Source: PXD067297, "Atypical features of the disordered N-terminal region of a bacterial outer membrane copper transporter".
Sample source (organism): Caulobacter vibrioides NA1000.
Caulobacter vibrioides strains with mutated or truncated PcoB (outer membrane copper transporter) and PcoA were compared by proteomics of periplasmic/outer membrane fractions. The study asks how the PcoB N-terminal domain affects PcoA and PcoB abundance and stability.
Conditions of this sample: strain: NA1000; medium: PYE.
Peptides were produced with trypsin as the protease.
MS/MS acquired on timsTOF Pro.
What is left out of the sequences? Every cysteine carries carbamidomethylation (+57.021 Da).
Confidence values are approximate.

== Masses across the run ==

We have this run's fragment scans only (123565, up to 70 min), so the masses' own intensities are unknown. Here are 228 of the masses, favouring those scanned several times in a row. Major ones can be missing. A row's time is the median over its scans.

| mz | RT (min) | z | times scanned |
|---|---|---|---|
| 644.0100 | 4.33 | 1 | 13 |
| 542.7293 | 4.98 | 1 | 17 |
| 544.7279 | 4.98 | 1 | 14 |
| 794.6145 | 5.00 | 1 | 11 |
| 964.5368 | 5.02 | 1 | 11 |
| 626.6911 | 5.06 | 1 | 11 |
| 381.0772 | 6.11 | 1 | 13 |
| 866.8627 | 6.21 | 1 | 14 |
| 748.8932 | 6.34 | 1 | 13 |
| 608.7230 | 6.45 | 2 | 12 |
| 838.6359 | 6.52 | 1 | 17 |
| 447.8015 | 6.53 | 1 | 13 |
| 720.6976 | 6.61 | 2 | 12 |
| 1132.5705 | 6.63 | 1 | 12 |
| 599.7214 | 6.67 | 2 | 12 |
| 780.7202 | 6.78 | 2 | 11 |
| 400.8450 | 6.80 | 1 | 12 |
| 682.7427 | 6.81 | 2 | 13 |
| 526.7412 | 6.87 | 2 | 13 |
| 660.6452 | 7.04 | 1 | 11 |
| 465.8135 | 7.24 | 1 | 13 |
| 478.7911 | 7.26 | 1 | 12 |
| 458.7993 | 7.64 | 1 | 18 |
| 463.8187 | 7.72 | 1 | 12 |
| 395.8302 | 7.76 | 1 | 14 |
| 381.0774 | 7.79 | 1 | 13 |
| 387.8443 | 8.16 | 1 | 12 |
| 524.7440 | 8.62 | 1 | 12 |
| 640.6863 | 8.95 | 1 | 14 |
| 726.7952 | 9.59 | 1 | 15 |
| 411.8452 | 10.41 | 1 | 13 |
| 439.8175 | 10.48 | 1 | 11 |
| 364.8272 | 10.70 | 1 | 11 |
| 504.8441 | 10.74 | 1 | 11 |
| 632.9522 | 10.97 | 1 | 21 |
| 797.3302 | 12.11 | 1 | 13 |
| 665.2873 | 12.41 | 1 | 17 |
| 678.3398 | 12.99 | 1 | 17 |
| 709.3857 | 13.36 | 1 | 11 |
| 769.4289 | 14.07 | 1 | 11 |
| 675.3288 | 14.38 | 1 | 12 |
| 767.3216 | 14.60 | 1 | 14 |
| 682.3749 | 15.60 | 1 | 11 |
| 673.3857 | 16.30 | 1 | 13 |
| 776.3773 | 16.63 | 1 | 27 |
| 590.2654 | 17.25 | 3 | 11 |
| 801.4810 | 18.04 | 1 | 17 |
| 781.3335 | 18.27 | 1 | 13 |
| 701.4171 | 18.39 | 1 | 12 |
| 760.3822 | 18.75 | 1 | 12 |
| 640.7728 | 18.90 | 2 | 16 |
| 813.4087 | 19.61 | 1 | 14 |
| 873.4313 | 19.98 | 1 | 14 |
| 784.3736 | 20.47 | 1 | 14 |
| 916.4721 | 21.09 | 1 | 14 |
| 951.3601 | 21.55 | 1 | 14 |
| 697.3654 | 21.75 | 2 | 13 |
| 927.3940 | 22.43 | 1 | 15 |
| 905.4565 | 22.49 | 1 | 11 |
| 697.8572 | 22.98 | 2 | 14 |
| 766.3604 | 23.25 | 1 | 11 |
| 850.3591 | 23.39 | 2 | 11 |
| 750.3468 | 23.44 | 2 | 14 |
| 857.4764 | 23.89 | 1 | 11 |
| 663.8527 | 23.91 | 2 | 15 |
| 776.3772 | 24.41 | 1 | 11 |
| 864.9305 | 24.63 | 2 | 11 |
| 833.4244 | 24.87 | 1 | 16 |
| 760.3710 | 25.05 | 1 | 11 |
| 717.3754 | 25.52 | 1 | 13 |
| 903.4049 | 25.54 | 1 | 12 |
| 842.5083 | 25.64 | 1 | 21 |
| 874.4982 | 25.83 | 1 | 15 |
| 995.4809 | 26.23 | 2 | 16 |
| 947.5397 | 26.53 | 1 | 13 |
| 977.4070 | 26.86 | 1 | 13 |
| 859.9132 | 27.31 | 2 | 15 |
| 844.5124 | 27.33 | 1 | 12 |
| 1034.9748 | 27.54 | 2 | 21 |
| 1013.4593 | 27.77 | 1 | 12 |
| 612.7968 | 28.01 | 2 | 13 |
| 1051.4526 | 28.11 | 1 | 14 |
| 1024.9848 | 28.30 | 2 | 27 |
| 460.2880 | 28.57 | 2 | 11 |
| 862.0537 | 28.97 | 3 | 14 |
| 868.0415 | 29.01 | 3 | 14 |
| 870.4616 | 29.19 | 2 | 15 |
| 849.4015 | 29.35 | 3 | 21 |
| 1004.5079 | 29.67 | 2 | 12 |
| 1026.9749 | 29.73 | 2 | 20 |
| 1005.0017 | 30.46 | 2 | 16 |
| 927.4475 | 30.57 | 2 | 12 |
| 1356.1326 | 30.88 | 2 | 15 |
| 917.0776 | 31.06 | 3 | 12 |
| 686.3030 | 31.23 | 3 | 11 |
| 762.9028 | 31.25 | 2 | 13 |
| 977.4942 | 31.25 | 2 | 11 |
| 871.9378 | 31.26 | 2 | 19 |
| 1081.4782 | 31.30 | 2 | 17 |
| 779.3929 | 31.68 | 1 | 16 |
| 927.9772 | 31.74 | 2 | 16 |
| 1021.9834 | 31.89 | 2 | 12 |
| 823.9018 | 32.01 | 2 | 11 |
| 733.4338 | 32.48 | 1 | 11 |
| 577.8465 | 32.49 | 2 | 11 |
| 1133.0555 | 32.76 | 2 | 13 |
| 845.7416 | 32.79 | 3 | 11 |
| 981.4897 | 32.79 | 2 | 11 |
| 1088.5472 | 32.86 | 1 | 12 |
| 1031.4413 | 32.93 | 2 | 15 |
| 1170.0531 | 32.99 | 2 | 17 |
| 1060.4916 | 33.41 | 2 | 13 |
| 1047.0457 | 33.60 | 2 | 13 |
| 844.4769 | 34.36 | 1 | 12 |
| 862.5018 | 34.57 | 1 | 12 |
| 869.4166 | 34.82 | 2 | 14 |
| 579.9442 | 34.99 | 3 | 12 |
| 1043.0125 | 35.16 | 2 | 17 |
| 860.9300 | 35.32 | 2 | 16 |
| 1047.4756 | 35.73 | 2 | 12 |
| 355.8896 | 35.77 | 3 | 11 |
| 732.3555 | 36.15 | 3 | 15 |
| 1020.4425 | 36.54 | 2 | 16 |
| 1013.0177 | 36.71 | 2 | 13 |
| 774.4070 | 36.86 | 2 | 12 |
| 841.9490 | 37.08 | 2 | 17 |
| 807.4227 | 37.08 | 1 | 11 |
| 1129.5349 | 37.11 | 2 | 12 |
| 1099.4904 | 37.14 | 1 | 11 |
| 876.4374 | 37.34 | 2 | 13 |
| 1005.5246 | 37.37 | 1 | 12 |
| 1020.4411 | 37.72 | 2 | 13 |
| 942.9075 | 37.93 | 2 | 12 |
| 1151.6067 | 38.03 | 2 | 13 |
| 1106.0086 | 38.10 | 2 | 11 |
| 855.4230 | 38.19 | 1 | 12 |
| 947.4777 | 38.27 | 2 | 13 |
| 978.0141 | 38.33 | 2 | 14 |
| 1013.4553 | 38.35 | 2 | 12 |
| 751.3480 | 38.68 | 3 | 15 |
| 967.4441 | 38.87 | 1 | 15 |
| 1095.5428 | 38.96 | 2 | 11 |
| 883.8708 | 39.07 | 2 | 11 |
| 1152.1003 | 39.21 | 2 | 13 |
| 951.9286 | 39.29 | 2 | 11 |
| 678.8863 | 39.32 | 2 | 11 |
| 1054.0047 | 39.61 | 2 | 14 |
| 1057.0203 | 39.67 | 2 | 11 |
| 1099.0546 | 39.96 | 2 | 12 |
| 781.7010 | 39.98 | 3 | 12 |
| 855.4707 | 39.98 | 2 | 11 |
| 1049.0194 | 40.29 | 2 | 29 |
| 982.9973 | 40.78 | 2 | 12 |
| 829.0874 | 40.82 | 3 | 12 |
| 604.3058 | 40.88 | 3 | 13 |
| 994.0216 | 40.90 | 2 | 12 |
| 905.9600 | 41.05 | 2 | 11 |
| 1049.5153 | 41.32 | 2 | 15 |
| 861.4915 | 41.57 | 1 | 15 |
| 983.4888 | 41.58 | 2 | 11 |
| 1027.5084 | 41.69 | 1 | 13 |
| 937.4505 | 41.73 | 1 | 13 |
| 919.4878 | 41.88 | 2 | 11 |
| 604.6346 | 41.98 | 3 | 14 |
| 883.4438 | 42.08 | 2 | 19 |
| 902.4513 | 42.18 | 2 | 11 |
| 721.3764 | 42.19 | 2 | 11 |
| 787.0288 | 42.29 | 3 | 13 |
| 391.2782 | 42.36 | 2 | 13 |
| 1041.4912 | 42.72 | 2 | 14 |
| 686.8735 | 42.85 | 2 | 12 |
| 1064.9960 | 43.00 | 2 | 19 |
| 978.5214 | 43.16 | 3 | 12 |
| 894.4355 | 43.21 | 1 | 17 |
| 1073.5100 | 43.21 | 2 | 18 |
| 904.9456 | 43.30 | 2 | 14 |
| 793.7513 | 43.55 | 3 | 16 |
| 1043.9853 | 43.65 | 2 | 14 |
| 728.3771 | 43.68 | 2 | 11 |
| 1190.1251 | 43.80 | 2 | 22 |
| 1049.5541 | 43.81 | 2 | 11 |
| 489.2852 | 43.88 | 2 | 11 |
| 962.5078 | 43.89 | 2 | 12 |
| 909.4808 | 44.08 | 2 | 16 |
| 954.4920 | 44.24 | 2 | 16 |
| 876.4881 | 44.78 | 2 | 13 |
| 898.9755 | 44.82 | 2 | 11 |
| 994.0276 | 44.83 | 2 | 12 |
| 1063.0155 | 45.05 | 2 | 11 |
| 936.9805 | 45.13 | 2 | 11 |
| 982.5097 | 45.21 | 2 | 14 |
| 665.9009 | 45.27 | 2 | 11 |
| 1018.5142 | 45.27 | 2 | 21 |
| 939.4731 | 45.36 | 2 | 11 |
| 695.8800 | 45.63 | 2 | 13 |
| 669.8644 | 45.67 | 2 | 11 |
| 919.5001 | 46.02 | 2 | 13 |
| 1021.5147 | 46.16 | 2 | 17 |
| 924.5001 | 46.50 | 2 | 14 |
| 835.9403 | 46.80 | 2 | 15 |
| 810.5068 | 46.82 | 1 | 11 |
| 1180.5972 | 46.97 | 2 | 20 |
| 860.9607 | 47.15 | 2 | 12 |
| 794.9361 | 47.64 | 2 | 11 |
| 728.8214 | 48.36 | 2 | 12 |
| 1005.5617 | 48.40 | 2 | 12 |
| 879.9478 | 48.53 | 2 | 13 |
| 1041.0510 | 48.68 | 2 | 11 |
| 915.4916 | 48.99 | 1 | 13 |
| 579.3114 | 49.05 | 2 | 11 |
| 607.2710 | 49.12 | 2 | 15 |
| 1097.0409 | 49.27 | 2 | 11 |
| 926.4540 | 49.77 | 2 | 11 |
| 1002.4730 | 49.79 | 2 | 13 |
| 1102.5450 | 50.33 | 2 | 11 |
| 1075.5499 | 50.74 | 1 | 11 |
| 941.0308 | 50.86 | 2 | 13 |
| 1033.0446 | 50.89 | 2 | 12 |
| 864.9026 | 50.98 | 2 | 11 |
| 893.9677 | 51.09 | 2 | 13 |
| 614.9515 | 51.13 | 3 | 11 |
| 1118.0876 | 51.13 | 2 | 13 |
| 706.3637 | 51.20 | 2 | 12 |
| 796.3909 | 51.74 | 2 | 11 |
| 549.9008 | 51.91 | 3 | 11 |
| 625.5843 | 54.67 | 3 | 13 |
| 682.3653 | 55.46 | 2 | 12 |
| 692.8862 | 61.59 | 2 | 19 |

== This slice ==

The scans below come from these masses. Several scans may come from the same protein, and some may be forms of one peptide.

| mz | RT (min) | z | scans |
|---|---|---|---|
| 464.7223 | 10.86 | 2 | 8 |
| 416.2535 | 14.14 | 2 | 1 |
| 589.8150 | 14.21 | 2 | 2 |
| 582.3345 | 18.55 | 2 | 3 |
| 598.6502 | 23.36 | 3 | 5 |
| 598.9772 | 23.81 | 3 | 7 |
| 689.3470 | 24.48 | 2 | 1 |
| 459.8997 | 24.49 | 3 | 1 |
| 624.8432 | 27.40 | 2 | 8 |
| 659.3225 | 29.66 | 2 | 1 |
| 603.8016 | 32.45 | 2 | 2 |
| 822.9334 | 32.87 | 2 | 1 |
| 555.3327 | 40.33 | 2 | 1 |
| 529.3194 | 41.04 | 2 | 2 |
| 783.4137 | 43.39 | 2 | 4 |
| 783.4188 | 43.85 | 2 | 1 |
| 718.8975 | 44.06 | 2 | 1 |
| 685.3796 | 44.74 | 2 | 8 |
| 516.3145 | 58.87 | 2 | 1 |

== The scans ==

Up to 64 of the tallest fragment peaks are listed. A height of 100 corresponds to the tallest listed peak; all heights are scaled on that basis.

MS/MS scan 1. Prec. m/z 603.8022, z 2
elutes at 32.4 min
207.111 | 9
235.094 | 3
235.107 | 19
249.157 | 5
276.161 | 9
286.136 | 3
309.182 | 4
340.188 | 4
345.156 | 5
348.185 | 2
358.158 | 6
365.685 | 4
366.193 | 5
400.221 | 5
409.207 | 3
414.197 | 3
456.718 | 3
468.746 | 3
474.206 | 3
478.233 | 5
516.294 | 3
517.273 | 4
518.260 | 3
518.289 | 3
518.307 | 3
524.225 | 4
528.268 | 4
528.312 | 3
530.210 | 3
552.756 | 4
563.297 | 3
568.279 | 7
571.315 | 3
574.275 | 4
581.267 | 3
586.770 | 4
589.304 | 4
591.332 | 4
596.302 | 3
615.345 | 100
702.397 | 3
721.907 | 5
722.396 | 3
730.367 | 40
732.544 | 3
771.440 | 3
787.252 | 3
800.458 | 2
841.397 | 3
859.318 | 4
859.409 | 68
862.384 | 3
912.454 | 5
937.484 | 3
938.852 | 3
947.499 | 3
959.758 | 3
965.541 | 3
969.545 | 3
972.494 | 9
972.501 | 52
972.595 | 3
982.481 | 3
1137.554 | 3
Hits:
1) AYLEDPLETR	0.99
Assignments: y2 +TR = 276.161; y4 +LE = 518.289; y5 +P = 615.345; y6 +D = 730.367; y6^2 = 365.685; y7 +E = 859.409; y8 +L = 972.501; y9^2 +Y = 568.279; b2 +AY = 235.107; b3 +L = 348.185; y7-H2O = 841.397; y8-NH3^2 = 478.233; a2 = 207.111; int LED = 358.158

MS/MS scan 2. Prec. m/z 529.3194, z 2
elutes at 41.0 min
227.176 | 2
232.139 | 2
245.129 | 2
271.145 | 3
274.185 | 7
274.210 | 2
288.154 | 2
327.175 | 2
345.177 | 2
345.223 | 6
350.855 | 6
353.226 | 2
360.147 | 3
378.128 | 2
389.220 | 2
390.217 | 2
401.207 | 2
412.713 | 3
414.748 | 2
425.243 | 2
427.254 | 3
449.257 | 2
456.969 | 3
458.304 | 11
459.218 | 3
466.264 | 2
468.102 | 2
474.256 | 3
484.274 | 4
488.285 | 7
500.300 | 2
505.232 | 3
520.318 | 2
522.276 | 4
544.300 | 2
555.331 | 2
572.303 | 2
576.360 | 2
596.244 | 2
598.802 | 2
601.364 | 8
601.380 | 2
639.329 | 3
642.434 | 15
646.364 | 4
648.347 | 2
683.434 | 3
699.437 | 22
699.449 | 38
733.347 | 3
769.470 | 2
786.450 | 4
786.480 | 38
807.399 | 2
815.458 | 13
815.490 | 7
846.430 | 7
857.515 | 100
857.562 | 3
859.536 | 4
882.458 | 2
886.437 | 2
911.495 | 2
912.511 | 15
Hits:
1) SIASGLALIGR	0.99
Assignments: y2 +GR = 232.139; y3 +I = 345.223; y4 +L = 458.304; y6 +LA = 642.434; y7 +G = 699.449; y8 +S = 786.480; y9 +A = 857.515; parent-H2O^2 = 520.318; int LI = 227.176

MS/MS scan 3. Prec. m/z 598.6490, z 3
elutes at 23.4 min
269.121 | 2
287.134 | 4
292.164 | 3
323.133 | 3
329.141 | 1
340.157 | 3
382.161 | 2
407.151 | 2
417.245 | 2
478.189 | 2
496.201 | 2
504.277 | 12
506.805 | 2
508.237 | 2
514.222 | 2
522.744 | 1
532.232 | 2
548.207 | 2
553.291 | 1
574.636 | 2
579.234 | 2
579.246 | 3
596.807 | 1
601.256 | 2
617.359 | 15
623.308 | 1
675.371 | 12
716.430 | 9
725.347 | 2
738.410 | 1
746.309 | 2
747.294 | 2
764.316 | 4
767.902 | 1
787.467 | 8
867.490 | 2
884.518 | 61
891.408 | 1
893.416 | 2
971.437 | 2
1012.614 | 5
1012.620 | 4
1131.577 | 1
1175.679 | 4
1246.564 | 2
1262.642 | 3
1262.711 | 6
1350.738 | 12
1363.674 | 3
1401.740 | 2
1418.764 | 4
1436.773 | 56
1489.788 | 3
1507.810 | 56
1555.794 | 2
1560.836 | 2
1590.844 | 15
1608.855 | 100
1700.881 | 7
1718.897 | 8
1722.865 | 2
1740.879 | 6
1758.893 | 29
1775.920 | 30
Hits:
1) GQTASSSYKPAVLSNGVK	0.99
Assignments: y4 = 417.245; y5 +S = 504.277; y6 +L = 617.359; y7 +V = 716.430; y8 +A = 787.467; y9 +P = 884.518; y10 +K = 1012.614; y10^2 = 506.805; y11 +Y = 1175.679; y12 +S = 1262.711; y13^2 +S = 675.371; y14 +S = 1436.773; y15 +A = 1507.810; y16 +T = 1608.855; b3 +GQT = 287.134; b6 +ASS = 532.232; y9-NH3 = 867.490; y14-H2O = 1418.764; y15-H2O = 1489.788; y16-H2O = 1590.844; y17-H2O = 1718.897; b3-H2O = 269.121; b4-H2O = 340.157; b6-H2O = 514.222; b7-H2O = 601.256; b8-H2O = 764.316; int YK = 292.164

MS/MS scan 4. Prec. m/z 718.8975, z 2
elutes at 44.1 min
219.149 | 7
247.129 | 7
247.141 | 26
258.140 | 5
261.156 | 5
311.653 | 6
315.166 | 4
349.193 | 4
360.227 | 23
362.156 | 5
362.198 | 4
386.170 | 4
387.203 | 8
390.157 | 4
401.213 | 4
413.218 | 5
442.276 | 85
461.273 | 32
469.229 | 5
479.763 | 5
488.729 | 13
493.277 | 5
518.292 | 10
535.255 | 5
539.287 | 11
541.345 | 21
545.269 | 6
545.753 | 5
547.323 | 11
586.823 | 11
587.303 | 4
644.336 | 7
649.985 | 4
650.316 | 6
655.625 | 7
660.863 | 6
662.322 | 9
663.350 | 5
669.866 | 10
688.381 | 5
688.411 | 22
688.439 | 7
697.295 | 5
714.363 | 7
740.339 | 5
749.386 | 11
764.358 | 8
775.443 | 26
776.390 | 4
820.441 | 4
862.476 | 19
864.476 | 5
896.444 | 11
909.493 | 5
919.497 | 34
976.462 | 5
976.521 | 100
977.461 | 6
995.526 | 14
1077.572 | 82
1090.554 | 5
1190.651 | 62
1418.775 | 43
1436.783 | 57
Hits:
1) VFLTGGSSFVPAVR	0.99
Assignments: y4 = 442.276; y5 +V = 541.345; y6 +F = 688.411; y7 +S = 775.443; y8 +S = 862.476; y9 +G = 919.497; y10 +G = 976.521; y11 +T = 1077.572; y11^2 = 539.287; y12 +L = 1190.651; b2 +VF = 247.141; b3 +L = 360.227; b4 +T = 461.273; b5 +G = 518.292; b8 +GSS = 749.386; b9 +F = 896.444; b10 +V = 995.526; y10-H2O^2 = 479.763; y12-H2O^2 = 586.823; b7-H2O = 644.336; a2 = 219.149; parent = 1436.783

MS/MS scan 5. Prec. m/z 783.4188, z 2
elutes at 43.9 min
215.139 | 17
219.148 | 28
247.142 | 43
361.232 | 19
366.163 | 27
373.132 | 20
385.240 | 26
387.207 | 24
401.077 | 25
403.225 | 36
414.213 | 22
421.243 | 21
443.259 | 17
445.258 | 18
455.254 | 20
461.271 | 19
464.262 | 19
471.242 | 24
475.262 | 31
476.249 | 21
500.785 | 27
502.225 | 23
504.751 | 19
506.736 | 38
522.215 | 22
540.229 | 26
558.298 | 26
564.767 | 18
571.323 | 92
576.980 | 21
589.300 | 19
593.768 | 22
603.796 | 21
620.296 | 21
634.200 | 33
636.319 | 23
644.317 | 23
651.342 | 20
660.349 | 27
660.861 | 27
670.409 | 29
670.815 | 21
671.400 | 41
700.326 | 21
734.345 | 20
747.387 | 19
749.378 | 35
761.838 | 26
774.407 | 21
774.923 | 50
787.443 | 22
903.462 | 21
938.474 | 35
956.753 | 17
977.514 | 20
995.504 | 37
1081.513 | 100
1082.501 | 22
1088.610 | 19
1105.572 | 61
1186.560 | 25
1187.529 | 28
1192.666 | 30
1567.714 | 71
Hits: no peptide assigned

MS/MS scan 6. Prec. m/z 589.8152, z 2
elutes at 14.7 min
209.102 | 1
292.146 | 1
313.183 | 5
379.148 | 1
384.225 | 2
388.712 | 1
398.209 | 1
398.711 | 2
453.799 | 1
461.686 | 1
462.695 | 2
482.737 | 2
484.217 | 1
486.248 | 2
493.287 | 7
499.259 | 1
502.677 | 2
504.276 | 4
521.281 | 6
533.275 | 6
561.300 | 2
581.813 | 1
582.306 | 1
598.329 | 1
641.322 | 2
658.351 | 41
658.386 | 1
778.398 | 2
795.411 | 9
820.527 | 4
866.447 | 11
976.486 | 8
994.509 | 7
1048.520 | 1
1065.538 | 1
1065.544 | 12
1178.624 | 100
Hits:
1) LAQAHPGTVER	0.99
Assignments: y4 = 504.276; y5 +G = 561.300; y6 +P = 658.351; y7 +H = 795.411; y7^2 = 398.209; y8 +A = 866.447; y9 +Q = 994.509; y10 +A = 1065.544; y10^2 = 533.275; b3 +LAQ = 313.183; b4 +A = 384.225; b5 +H = 521.281; y6-NH3 = 641.322; y9-H2O = 976.486; y10-NH3 = 1048.520; a5 = 493.287; parent = 1178.624; int AH = 209.102

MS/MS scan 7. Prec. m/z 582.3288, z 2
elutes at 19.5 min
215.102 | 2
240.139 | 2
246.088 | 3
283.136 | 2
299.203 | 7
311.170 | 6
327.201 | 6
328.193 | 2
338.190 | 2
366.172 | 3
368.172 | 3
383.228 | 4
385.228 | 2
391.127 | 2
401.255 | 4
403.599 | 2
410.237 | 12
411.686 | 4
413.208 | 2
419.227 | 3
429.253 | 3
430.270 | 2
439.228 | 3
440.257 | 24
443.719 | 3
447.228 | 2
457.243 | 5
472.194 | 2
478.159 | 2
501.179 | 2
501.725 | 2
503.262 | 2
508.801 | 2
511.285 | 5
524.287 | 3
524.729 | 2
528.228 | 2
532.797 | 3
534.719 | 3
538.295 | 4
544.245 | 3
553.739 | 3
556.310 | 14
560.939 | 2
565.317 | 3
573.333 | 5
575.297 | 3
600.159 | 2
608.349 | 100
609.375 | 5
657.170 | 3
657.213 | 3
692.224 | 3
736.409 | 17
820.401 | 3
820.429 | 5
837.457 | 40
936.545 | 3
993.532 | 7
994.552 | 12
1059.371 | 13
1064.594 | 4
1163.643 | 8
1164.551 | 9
Hits:
1) VAGVTQPAPAPR	0.99
Assignments: y4 = 440.257; y6 +PA = 608.349; y7 +Q = 736.409; y8 +T = 837.457; y8^2 = 419.227; y10 +GV = 993.532; y11 +A = 1064.594; y11^2 = 532.797; b4 = 327.201; b6 +TQ = 556.310; y8-NH3 = 820.429; y11-NH3^2 = 524.287; b5-H2O = 410.237; b6-H2O = 538.295; parent-H2O^2 = 573.333; parent = 1163.643

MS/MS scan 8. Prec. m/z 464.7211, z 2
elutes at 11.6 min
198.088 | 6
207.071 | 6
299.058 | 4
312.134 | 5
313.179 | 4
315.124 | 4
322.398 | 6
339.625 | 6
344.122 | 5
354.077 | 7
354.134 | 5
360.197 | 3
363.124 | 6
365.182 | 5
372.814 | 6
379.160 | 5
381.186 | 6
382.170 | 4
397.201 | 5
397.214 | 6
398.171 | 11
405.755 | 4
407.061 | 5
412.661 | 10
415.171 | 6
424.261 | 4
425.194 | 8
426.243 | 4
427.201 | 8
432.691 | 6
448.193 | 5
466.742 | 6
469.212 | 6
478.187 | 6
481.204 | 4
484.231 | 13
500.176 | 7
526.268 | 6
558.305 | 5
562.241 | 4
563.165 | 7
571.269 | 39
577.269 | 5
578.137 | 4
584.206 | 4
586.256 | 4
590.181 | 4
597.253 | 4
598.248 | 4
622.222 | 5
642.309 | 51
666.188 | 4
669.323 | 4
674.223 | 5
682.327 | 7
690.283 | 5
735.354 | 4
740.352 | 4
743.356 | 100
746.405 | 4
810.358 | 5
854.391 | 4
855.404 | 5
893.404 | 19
Compared with scan 3, the neutral mass is about 865.50 Da lighter. Moved by the same mass: that scan's y12 to 397.214 (y3 here), y14 to 571.269 (y5 here), y15 to 642.309 (y6 here), y16 to 743.356 (y7 here).
Hits:
1) GQTASSSYK	0.99
Assignments: y3 +SYK = 397.214; y4 +S = 484.231; y5 +S = 571.269; y6 +A = 642.309; y7 +T = 743.356; y8-NH3 = 854.391; b5-H2O = 427.201

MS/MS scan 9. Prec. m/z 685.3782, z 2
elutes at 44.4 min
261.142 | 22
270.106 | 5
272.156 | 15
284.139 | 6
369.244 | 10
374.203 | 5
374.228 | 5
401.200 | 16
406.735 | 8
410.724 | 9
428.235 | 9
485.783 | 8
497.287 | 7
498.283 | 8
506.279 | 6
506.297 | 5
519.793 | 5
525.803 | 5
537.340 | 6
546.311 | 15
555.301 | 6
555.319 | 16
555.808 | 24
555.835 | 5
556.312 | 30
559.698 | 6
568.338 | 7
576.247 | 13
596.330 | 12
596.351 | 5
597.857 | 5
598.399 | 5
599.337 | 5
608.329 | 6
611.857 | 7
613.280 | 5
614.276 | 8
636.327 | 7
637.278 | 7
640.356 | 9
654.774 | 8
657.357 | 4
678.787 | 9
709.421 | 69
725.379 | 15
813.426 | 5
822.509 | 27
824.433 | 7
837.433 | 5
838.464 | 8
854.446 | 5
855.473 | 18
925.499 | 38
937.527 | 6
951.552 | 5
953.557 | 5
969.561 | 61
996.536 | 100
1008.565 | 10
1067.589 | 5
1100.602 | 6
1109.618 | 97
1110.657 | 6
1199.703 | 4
Hits:
1) TAVEPDKIAALIE	0.99
Assignments: y2 +IE = 261.142; y3 +L = 374.228; y9 = 969.561; y11^2 +VE = 599.337; b3 +TAV = 272.156; b4 +E = 401.200; b6 +PD = 613.280; b8 +KI = 854.446; b9 +A = 925.499; b10 +A = 996.536; b11 +L = 1109.618; b11^2 = 555.319; b12^2 +I = 611.857; y5-H2O = 498.283; y8-NH3 = 855.473; y9-H2O = 951.552; b8-NH3 = 837.433; b11-H2O^2 = 546.311

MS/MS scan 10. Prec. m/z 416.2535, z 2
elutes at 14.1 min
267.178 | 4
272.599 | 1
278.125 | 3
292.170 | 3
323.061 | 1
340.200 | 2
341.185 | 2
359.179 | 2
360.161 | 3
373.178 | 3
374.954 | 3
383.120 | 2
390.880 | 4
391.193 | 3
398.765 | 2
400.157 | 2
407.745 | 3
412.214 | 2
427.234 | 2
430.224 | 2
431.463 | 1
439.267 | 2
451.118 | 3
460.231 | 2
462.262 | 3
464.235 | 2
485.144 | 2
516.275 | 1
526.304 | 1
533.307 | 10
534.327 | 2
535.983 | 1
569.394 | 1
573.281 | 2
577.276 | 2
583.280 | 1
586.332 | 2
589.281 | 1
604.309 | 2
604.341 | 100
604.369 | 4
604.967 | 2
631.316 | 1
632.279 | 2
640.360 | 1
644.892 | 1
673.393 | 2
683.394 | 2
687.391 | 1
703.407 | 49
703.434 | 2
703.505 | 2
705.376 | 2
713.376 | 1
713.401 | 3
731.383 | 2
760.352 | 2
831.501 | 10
Hits:
1) KVAASSLR	0.98
Assignments: y4 = 462.262; y5 +A = 533.307; y6 +A = 604.341; y7 +V = 703.407; y5-NH3 = 516.275; y6-H2O = 586.332; b5-H2O = 439.267; b6-H2O = 526.304; b7-NH3 = 640.360; parent-NH3^2 = 407.745; parent = 831.501

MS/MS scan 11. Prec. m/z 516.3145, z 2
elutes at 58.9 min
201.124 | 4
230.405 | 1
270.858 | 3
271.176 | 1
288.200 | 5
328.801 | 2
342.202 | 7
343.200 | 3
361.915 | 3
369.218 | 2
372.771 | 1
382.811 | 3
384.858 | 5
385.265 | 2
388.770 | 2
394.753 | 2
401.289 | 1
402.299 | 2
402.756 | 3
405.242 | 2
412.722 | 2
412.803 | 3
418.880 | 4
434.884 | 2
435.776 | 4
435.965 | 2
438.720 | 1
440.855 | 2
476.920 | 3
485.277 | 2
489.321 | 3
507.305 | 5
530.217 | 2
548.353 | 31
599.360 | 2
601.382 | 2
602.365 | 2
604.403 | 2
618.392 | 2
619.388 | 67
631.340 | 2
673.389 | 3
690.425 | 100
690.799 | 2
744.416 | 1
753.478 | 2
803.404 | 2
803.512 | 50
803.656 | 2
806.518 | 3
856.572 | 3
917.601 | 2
Hits:
1) DLLAAFLLR	0.99
Assignments: y2 +LR = 288.200; y3 +L = 401.289; y4 +F = 548.353; y5 +A = 619.388; y6 +A = 690.425; y7 +L = 803.512; b3 +DLL = 342.202; b6 +AAF = 631.340; b7 +L = 744.416; y2-NH3 = 271.176; y5-NH3 = 602.365; y6-NH3 = 673.389; a2 = 201.124; parent-H2O^2 = 507.305

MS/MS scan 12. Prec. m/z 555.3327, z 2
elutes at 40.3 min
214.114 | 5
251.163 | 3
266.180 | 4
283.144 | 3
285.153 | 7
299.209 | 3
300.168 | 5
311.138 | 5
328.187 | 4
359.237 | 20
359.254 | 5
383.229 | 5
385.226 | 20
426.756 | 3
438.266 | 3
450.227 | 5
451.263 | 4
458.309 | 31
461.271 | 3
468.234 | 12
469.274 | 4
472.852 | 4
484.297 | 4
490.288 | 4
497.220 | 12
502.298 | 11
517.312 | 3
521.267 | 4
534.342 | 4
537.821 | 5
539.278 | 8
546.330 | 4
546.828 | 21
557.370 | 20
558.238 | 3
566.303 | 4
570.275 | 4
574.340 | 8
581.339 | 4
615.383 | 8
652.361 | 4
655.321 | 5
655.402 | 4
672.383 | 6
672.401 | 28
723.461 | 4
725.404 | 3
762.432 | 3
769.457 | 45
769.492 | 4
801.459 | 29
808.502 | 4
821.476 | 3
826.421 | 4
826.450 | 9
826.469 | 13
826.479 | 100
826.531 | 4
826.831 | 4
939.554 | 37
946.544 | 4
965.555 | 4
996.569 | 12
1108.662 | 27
Hits:
1) LGLGPDVVLAR	0.99
Assignments: y3 +LAR = 359.237; y4 +V = 458.309; y5 +V = 557.370; y6 +D = 672.401; y7 +P = 769.457; y7^2 = 385.226; y8 +G = 826.479; y9 +L = 939.554; y10 +G = 996.569; b5 = 438.266; b7 +DV = 652.361; y6-NH3^2 = 328.187; y9-H2O^2 = 461.271; y10-NH3^2 = 490.288; b3-H2O = 266.180; parent-H2O^2 = 546.330; parent-NH3^2 = 546.828

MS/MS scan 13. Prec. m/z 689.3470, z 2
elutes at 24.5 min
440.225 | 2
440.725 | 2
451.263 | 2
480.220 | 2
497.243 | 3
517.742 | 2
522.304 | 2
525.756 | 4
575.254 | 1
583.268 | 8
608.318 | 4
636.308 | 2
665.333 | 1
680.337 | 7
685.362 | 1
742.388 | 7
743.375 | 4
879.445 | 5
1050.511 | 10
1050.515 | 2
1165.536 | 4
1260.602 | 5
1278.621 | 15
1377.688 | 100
Hits:
1) VLDGNHGYALYR	0.99
Assignments: y3 +LYR = 451.263; y4 +A = 522.304; y5 +Y = 685.362; y6 +G = 742.388; y7 +H = 879.445; y7^2 = 440.225; y8^2 +N = 497.243; y9 +G = 1050.511; y9^2 = 525.756; y10 +D = 1165.536; y10^2 = 583.268; y11 +L = 1278.621; b6 = 636.308; y11-H2O = 1260.602; parent-H2O^2 = 680.337; parent = 1377.688

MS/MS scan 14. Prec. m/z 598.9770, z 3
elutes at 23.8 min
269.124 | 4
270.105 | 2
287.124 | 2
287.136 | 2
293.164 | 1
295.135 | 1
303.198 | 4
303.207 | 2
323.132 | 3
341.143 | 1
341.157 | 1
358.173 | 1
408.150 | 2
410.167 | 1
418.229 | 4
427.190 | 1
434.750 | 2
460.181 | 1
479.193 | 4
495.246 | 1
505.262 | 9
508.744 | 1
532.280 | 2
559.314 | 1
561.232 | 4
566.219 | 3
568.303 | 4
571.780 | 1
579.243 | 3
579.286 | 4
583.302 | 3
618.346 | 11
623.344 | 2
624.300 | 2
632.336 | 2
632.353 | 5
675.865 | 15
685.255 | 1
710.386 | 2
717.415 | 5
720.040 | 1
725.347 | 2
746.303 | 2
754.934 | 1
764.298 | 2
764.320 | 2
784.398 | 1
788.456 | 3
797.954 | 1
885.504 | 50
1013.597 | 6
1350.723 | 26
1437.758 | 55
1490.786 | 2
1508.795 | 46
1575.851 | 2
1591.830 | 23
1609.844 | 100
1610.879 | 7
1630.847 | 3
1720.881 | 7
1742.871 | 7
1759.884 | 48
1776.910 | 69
Relative to scan 3, this peptide measures about 0.98 Da heavier. Shared peaks include that scan's b3. Shifted by that mass: that scan's y4 to 418.229, y5 to 505.262, y6 to 618.346, y7 to 717.415, y8 to 788.456.
Hits:
1) GQTASSSYKPAVLSN[+0.9840]GVK	0.98
Assignments: y3 +GVK = 303.207; y4 +N[+0.9840] = 418.229; y5 +S = 505.262; y6 +L = 618.346; y7 +V = 717.415; y8 +A = 788.456; y9 +P = 885.504; y10 +K = 1013.597; y12^2 +SY = 632.353; y13 +S = 1350.723; y13^2 = 675.865; y14 +S = 1437.758; y15 +A = 1508.795; y16 +T = 1609.844; b3 +GQT = 287.136; b4 +A = 358.173; y12-H2O^2 = 623.344; y14-H2O^2 = 710.386; y15-H2O = 1490.786; y16-H2O = 1591.830; y17-NH3 = 1720.881; b3-H2O = 269.124; b3-NH3 = 270.105; b4-NH3 = 341.143; b5-H2O = 427.190; b8-H2O = 764.320

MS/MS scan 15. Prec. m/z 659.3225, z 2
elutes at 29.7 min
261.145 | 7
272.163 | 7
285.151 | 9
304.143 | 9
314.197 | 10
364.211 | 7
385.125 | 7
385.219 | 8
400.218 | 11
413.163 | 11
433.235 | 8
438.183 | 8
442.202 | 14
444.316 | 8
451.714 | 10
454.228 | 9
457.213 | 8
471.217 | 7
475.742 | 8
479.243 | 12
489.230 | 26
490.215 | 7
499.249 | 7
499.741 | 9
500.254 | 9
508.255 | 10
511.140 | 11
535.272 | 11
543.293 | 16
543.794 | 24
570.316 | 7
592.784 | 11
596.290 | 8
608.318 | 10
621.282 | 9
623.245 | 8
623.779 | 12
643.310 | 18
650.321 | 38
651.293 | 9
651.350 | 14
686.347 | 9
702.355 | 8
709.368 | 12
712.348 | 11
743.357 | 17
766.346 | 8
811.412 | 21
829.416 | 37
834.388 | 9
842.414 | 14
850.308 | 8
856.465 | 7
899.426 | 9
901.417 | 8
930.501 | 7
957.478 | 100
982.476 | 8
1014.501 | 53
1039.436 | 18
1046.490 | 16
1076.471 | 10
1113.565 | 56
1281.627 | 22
Hits:
1) SALSFHSVQGVGE	0.99
Assignments: y5 = 489.230; y10 = 1046.490; b3 +SAL = 272.163; b8 = 829.416; b9 +Q = 957.478; b9^2 = 479.243; b10 +G = 1014.501; b11 +V = 1113.565; y5-H2O = 471.217; b7-H2O = 712.348; b8-H2O = 811.412; parent-H2O^2 = 650.321

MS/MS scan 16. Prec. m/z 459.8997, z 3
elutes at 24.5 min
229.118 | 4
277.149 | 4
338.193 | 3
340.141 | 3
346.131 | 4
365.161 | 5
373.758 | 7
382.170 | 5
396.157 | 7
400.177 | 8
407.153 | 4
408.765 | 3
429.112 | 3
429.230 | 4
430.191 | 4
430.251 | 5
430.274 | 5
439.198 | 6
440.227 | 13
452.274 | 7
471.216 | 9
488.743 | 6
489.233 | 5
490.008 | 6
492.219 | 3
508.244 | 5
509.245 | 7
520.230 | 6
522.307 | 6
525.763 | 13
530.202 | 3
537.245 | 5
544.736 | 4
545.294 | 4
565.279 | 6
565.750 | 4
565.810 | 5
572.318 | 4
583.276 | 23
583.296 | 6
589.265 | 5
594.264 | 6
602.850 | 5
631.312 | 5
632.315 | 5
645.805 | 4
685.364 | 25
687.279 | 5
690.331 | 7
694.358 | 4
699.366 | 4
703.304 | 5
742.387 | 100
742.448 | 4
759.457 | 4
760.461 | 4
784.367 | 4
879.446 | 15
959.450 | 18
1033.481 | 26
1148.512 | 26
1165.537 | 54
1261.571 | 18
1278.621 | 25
The same neutral mass as scan 13, at another charge and at about the same time. Recurring here: scan 13's y5, y6, y7, y7^2, y9^2, y10, y10^2 and y11.
Hits:
1) VLDGNHGYALYR	0.99
Assignments: y4 = 522.307; y5 +Y = 685.364; y6 +G = 742.387; y7 +H = 879.446; y7^2 = 440.227; y9^2 +GN = 525.763; y10 +D = 1165.537; y10^2 = 583.276; y11 +L = 1278.621; y9-NH3 = 1033.481; y10-NH3 = 1148.512; int LD = 229.118

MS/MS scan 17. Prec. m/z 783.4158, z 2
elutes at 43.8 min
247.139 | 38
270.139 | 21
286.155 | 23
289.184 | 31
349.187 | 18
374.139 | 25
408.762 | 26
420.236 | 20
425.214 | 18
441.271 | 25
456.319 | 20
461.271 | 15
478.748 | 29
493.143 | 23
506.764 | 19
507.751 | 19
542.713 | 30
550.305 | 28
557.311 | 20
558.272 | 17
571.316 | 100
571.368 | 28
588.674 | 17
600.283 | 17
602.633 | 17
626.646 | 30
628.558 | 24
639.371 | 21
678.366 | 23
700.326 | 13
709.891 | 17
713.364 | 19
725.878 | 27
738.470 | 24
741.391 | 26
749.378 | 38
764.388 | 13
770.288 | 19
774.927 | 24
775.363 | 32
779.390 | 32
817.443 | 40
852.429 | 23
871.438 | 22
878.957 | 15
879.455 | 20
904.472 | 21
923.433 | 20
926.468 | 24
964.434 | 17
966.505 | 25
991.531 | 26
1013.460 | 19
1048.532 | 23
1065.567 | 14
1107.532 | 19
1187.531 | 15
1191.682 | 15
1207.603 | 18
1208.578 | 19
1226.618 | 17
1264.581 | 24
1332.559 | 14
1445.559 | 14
Relative to scan 4, this peptide measures about 129.04 Da heavier. Shared peaks include scan 4's b2, b4 and b8. Shifted by that mass: that scan's y4 to 571.316 (y5 here), y6 to 817.443 (y7 here), y7 to 904.472 (y8 here), y8 to 991.531 (y9 here), y9 to 1048.532 (y10 here).
Hits:
1) VFLTGGSSFVPAVRE	0.99
Assignments: y5 = 571.316; y7 +FV = 817.443; y8 +S = 904.472; y9 +S = 991.531; y10 +G = 1048.532; b2 +VF = 247.139; b4 +LT = 461.271; b8 = 749.378; b14^2 = 709.891; y2-H2O = 286.155; b6-H2O = 557.311

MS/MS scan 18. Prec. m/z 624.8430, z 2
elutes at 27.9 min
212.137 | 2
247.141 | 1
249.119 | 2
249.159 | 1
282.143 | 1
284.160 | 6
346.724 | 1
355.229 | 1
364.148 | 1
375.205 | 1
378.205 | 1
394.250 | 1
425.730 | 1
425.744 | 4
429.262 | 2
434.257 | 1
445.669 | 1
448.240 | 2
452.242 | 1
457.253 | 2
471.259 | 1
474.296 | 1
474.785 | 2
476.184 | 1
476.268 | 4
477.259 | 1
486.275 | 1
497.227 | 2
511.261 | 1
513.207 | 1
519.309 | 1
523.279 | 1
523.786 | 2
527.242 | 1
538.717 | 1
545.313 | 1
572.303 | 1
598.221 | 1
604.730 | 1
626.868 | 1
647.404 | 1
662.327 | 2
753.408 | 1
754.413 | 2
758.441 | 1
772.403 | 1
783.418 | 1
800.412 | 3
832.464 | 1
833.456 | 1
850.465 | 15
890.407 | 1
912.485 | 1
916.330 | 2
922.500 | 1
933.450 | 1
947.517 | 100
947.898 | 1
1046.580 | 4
Hits:
1) TTVPPYITAGTK	0.90
Assignments: y5 = 477.259; y7 +YI = 753.408; y8 +P = 850.465; y8^2 = 425.744; y9 +P = 947.517; y10 +V = 1046.580; y8-H2O = 832.464; b3-H2O = 284.160; b7-H2O = 754.413; int PPYI = 471.259; int PPYIT = 572.303

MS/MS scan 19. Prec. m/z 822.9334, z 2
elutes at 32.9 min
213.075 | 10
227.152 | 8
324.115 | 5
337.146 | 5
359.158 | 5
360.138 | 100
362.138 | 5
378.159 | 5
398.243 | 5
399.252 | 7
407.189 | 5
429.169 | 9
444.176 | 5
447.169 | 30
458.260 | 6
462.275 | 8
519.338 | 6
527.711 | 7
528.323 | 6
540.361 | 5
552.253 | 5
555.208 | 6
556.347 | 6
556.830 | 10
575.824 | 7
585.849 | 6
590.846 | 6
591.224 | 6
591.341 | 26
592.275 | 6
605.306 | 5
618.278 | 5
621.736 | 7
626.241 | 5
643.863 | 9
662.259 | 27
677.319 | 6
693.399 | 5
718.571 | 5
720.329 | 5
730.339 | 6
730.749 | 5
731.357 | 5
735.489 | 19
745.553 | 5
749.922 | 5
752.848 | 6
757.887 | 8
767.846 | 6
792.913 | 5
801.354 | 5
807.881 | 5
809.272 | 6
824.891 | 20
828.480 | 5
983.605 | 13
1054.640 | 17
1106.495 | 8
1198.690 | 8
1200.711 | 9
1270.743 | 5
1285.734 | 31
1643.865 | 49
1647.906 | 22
Hits:
1) IIVGRPVTFAGSSPDE	0.80
Assignments: y3 +PDE = 360.138; y4 +S = 447.169; y6 +GS = 591.224; y7 +A = 662.259; y11 = 1106.495; b7 = 735.489; b9 +TF = 983.605; b10 +A = 1054.640; b12 +GS = 1198.690; b13 +S = 1285.734; y15-NH3^2 = 757.887; b12-H2O^2 = 590.846; b12-NH3^2 = 591.341

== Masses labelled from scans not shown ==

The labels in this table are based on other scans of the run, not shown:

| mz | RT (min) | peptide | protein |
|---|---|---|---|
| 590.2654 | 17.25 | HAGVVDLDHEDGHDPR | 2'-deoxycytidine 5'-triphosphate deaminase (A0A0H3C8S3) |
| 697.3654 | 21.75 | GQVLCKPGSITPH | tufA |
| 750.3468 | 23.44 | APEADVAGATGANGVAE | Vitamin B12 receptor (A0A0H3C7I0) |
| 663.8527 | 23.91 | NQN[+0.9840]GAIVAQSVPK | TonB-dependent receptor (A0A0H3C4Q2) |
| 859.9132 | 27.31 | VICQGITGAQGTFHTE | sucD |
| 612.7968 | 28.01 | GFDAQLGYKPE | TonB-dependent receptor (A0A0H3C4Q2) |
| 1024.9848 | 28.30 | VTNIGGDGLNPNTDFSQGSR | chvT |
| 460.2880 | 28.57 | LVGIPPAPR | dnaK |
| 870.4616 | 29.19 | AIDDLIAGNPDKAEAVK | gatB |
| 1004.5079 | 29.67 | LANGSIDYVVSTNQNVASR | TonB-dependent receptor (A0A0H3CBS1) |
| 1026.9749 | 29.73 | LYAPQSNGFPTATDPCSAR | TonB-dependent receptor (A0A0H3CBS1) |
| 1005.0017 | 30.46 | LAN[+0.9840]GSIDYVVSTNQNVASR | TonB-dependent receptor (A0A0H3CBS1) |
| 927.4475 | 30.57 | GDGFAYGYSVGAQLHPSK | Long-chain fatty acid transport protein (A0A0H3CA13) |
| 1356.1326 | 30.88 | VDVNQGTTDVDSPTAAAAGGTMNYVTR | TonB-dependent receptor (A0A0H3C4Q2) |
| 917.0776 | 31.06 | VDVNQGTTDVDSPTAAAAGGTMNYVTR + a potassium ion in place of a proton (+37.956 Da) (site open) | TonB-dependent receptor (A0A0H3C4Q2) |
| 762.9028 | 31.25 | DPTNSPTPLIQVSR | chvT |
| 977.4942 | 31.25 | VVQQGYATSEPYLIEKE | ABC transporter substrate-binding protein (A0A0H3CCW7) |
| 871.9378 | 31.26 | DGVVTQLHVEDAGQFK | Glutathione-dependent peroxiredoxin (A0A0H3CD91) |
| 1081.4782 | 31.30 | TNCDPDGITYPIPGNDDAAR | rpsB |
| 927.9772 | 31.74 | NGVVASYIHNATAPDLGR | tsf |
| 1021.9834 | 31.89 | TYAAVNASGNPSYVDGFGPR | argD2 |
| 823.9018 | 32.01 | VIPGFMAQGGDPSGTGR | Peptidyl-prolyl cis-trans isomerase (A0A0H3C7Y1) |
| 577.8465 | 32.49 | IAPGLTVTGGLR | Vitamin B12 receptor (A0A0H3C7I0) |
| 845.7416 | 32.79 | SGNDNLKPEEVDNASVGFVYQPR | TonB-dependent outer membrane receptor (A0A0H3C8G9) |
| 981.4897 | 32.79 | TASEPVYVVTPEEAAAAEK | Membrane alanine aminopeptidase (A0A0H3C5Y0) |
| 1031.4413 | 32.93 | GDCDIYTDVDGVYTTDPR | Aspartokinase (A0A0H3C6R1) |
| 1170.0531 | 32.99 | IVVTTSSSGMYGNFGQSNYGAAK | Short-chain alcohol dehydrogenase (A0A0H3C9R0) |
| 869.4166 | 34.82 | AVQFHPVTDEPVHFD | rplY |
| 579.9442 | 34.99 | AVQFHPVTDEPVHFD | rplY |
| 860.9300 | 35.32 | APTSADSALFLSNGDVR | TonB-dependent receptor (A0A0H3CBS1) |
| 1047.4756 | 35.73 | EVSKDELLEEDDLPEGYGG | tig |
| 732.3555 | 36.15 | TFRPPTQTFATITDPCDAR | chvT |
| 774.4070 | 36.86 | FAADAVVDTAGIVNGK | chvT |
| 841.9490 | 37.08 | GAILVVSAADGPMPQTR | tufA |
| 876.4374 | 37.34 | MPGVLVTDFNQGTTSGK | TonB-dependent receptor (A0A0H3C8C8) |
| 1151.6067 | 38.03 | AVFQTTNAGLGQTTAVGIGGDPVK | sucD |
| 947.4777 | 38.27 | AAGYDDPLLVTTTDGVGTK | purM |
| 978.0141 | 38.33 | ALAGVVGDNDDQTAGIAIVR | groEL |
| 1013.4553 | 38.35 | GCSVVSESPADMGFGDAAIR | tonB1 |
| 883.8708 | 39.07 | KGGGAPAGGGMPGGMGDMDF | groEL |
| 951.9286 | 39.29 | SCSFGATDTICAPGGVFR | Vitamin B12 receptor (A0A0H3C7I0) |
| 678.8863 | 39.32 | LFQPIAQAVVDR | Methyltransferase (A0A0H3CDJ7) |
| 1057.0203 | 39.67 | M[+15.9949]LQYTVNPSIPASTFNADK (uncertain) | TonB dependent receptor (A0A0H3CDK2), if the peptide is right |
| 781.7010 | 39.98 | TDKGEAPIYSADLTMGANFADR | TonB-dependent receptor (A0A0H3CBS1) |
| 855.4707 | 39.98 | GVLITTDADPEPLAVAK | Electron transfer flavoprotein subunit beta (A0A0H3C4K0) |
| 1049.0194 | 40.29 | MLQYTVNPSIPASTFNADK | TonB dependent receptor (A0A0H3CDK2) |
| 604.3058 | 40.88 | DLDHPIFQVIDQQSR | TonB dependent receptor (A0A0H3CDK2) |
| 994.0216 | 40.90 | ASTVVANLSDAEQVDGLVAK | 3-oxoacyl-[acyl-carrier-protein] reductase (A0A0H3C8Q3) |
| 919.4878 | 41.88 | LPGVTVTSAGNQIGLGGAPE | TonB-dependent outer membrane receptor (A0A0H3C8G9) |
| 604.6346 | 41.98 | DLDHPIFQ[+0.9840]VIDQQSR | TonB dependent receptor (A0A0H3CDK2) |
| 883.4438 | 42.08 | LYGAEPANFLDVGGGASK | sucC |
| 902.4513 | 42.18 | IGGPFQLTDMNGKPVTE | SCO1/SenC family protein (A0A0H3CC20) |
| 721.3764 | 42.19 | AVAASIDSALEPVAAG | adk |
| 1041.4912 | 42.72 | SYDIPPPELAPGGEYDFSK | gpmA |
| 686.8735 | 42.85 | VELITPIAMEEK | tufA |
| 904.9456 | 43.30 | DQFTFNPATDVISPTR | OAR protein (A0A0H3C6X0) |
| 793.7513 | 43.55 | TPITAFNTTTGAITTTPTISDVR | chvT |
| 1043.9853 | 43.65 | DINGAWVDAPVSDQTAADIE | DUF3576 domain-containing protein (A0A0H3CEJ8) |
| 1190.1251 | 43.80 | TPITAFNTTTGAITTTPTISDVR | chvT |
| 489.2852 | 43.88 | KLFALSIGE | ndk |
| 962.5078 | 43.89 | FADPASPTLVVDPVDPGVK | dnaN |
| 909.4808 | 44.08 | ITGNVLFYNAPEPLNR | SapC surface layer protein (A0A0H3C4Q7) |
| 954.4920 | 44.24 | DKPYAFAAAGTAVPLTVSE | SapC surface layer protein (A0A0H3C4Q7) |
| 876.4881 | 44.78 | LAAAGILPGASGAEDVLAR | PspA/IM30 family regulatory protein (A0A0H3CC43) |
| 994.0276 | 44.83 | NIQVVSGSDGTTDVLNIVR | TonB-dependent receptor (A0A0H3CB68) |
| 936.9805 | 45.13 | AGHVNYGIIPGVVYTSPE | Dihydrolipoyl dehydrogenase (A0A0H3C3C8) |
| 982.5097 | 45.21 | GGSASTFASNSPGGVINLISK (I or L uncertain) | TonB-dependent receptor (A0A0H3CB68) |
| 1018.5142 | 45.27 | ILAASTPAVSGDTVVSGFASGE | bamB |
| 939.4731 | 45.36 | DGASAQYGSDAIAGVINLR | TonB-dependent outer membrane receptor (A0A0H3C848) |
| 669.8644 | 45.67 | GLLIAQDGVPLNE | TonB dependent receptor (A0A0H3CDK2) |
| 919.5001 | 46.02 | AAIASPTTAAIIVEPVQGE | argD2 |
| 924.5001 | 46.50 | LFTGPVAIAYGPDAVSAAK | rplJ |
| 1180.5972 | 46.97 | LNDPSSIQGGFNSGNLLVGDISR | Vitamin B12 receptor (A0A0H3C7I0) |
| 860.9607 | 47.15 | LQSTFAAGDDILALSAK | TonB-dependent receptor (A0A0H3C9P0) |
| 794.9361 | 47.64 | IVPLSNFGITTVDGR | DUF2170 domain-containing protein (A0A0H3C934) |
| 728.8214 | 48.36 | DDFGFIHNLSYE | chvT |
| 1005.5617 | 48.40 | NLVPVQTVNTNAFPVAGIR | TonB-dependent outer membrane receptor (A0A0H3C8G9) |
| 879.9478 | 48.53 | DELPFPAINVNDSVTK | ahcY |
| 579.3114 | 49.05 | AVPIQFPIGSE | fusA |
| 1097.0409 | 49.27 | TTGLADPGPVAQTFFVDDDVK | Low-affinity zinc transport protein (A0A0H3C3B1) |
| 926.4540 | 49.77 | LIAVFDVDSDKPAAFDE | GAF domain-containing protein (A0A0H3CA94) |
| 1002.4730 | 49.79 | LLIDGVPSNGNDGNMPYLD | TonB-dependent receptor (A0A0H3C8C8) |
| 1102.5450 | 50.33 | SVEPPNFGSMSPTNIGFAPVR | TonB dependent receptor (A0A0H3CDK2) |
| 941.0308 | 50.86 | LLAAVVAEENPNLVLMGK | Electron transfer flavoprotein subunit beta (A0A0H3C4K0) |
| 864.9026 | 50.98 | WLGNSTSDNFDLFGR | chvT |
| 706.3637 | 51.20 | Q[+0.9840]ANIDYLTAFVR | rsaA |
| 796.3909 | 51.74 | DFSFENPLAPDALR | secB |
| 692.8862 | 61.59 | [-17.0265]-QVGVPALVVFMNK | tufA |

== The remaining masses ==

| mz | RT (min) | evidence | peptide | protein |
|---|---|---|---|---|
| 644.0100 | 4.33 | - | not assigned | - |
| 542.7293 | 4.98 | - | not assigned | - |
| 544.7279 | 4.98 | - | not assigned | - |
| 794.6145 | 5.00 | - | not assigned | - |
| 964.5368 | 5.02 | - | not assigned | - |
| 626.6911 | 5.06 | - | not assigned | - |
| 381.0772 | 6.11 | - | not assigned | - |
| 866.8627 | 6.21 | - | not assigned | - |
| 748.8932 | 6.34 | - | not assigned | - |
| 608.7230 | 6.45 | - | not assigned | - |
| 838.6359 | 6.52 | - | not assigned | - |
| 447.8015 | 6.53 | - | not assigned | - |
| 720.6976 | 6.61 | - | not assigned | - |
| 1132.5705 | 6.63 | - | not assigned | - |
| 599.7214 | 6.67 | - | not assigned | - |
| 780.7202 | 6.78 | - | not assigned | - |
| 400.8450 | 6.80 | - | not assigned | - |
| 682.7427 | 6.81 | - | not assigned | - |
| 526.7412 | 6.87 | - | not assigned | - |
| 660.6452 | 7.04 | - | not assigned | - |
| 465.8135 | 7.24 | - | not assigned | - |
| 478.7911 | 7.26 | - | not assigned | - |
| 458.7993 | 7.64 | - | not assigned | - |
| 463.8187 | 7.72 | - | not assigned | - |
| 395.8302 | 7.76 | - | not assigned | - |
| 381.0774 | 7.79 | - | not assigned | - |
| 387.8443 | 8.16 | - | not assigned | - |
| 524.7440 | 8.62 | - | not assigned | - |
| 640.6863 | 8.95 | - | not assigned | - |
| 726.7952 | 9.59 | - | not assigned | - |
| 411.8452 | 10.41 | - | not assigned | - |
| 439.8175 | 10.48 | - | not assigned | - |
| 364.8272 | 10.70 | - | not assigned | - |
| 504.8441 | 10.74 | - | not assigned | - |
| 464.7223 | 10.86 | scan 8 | GQTASSSYK | efp |
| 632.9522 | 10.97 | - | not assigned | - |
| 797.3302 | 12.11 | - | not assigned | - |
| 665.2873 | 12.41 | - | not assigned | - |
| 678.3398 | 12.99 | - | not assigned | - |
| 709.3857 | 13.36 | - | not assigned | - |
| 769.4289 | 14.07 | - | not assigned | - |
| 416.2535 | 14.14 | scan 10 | KVAASSLR | efp |
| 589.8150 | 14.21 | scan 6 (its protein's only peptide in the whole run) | LAQAHPGTVER | MmcQ/YjbR family DNA-binding protein (A0A0H3CBU8) (rests on one peptide) |
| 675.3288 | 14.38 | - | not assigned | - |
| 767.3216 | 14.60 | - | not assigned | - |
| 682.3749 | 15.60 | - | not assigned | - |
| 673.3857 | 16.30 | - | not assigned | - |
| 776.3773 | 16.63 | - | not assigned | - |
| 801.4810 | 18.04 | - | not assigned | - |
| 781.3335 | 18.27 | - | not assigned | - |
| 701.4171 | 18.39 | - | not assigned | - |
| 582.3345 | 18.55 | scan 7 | VAGVTQPAPAPR | Alpha-methylacyl-CoA racemase (A0A0H3C7Q8) |
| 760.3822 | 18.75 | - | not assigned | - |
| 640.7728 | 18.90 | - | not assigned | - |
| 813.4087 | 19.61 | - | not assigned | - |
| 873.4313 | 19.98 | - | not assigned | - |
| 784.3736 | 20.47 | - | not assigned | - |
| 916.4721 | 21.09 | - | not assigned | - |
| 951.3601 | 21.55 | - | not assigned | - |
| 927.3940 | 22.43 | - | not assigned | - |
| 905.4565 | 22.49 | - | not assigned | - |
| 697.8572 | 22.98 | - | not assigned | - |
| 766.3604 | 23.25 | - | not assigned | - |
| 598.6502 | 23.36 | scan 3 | GQTASSSYKPAVLSNGVK | efp |
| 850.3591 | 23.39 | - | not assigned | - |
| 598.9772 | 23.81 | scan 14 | GQTASSSYKPAVLSN[+0.9840]GVK | efp |
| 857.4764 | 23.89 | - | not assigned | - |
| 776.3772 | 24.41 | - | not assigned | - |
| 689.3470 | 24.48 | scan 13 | VLDGNHGYALYR | Chaperone protein dnaK (A0A0H3C6X4) |
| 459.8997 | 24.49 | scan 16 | VLDGNHGYALYR | Chaperone protein dnaK (A0A0H3C6X4) |
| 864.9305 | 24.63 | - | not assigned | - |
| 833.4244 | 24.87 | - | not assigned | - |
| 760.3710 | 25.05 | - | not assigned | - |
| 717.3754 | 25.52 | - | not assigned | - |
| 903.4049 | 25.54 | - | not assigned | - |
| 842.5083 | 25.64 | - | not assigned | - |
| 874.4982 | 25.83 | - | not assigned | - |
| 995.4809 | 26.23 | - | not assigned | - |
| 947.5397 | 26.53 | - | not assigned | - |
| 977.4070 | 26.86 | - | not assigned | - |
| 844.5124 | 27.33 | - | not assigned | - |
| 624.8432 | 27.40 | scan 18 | TTVPPYITAGTK | efp |
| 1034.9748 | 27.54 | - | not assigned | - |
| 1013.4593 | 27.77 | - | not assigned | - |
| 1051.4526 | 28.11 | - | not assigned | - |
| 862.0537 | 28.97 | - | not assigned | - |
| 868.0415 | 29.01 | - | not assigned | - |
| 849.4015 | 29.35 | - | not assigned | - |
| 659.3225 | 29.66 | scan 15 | SALSFHSVQGVGE | Chaperone protein dnaK (A0A0H3C6X4) |
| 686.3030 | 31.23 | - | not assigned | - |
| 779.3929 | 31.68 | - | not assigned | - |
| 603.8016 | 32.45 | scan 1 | AYLEDPLETR | Chaperone protein dnaK (A0A0H3C6X4) |
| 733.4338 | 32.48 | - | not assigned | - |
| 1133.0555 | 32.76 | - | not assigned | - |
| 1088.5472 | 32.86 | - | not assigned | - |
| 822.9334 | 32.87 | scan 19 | IIVGRPVTFAGSSPDE (uncertain) | Chaperone protein dnaK (A0A0H3C6X4), if the peptide is right |
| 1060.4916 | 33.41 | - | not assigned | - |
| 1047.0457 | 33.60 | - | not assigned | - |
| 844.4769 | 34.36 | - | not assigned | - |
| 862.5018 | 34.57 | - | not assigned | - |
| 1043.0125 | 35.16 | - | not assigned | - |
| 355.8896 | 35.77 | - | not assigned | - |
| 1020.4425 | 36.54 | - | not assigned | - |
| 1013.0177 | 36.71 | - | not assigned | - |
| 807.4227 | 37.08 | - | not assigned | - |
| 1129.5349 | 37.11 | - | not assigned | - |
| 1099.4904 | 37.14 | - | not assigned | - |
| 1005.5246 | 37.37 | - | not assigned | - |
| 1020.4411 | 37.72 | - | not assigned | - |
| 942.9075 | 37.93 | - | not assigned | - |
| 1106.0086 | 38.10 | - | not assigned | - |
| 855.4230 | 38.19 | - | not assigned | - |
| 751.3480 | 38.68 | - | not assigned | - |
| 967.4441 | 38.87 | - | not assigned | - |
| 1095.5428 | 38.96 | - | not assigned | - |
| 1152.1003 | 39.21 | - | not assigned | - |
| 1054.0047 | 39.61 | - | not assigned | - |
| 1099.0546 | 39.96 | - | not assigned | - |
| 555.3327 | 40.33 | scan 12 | LGLGPDVVLAR | Alpha-methylacyl-CoA racemase (A0A0H3C7Q8) |
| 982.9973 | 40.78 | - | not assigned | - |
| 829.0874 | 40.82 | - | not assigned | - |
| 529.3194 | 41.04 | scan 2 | SIASGLALIGR | Chaperone protein dnaK (A0A0H3C6X4) |
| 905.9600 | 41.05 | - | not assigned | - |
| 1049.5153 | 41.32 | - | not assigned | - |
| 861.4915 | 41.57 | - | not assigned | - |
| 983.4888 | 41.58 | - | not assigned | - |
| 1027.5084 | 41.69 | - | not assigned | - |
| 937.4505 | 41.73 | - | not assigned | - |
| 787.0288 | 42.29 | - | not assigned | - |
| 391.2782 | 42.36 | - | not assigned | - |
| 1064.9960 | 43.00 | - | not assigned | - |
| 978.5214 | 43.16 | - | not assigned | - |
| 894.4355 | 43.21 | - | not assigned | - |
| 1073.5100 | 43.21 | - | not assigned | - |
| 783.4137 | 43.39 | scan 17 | VFLTGGSSFVPAVRE | Chaperone protein dnaK (A0A0H3C6X4) |
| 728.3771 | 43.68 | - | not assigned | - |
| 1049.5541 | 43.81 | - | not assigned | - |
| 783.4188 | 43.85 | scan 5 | not assigned | - |
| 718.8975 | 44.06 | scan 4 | VFLTGGSSFVPAVR | Chaperone protein dnaK (A0A0H3C6X4) |
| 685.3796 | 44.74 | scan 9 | TAVEPDKIAALIE | Chaperone protein dnaK (A0A0H3C6X4) |
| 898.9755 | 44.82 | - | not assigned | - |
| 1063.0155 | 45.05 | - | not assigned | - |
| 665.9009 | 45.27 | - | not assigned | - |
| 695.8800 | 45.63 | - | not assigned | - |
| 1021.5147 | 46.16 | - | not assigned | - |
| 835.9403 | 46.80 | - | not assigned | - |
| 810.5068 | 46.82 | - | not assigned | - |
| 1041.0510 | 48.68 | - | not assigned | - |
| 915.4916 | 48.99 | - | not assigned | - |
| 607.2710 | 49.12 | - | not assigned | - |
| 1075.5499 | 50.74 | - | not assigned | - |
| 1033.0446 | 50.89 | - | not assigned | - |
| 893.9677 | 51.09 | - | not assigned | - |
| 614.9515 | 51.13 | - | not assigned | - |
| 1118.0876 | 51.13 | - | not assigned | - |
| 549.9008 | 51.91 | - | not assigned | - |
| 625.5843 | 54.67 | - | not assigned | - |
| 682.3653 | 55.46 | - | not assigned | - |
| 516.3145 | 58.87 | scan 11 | DLLAAFLLR | Chaperone protein dnaK (A0A0H3C6X4) |

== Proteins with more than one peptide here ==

- Scans 1, 2, 4, 9, 11, 13, 15, 16 and 17: 8 peptides of Chaperone protein dnaK (CCNA_01543, A0A0H3C6X4). These scans cover residues 52-64, 80-89, 117-125, 300-324, 391-405 and 424-434 of its 446 residues. Scan 19 may belong here too.
- Scans 3, 8, 10, 14 and 18: 4 peptides of Elongation factor P (efp, B8H1A0). These scans cover residues 2-9 and 143-172 of its 188 residues.
- Scans 7 and 12: 2 peptides of Alpha-methylacyl-CoA racemase (CCNA_01917, A0A0H3C7Q8). These scans cover residues 93-103 and 322-333 of its 375 residues.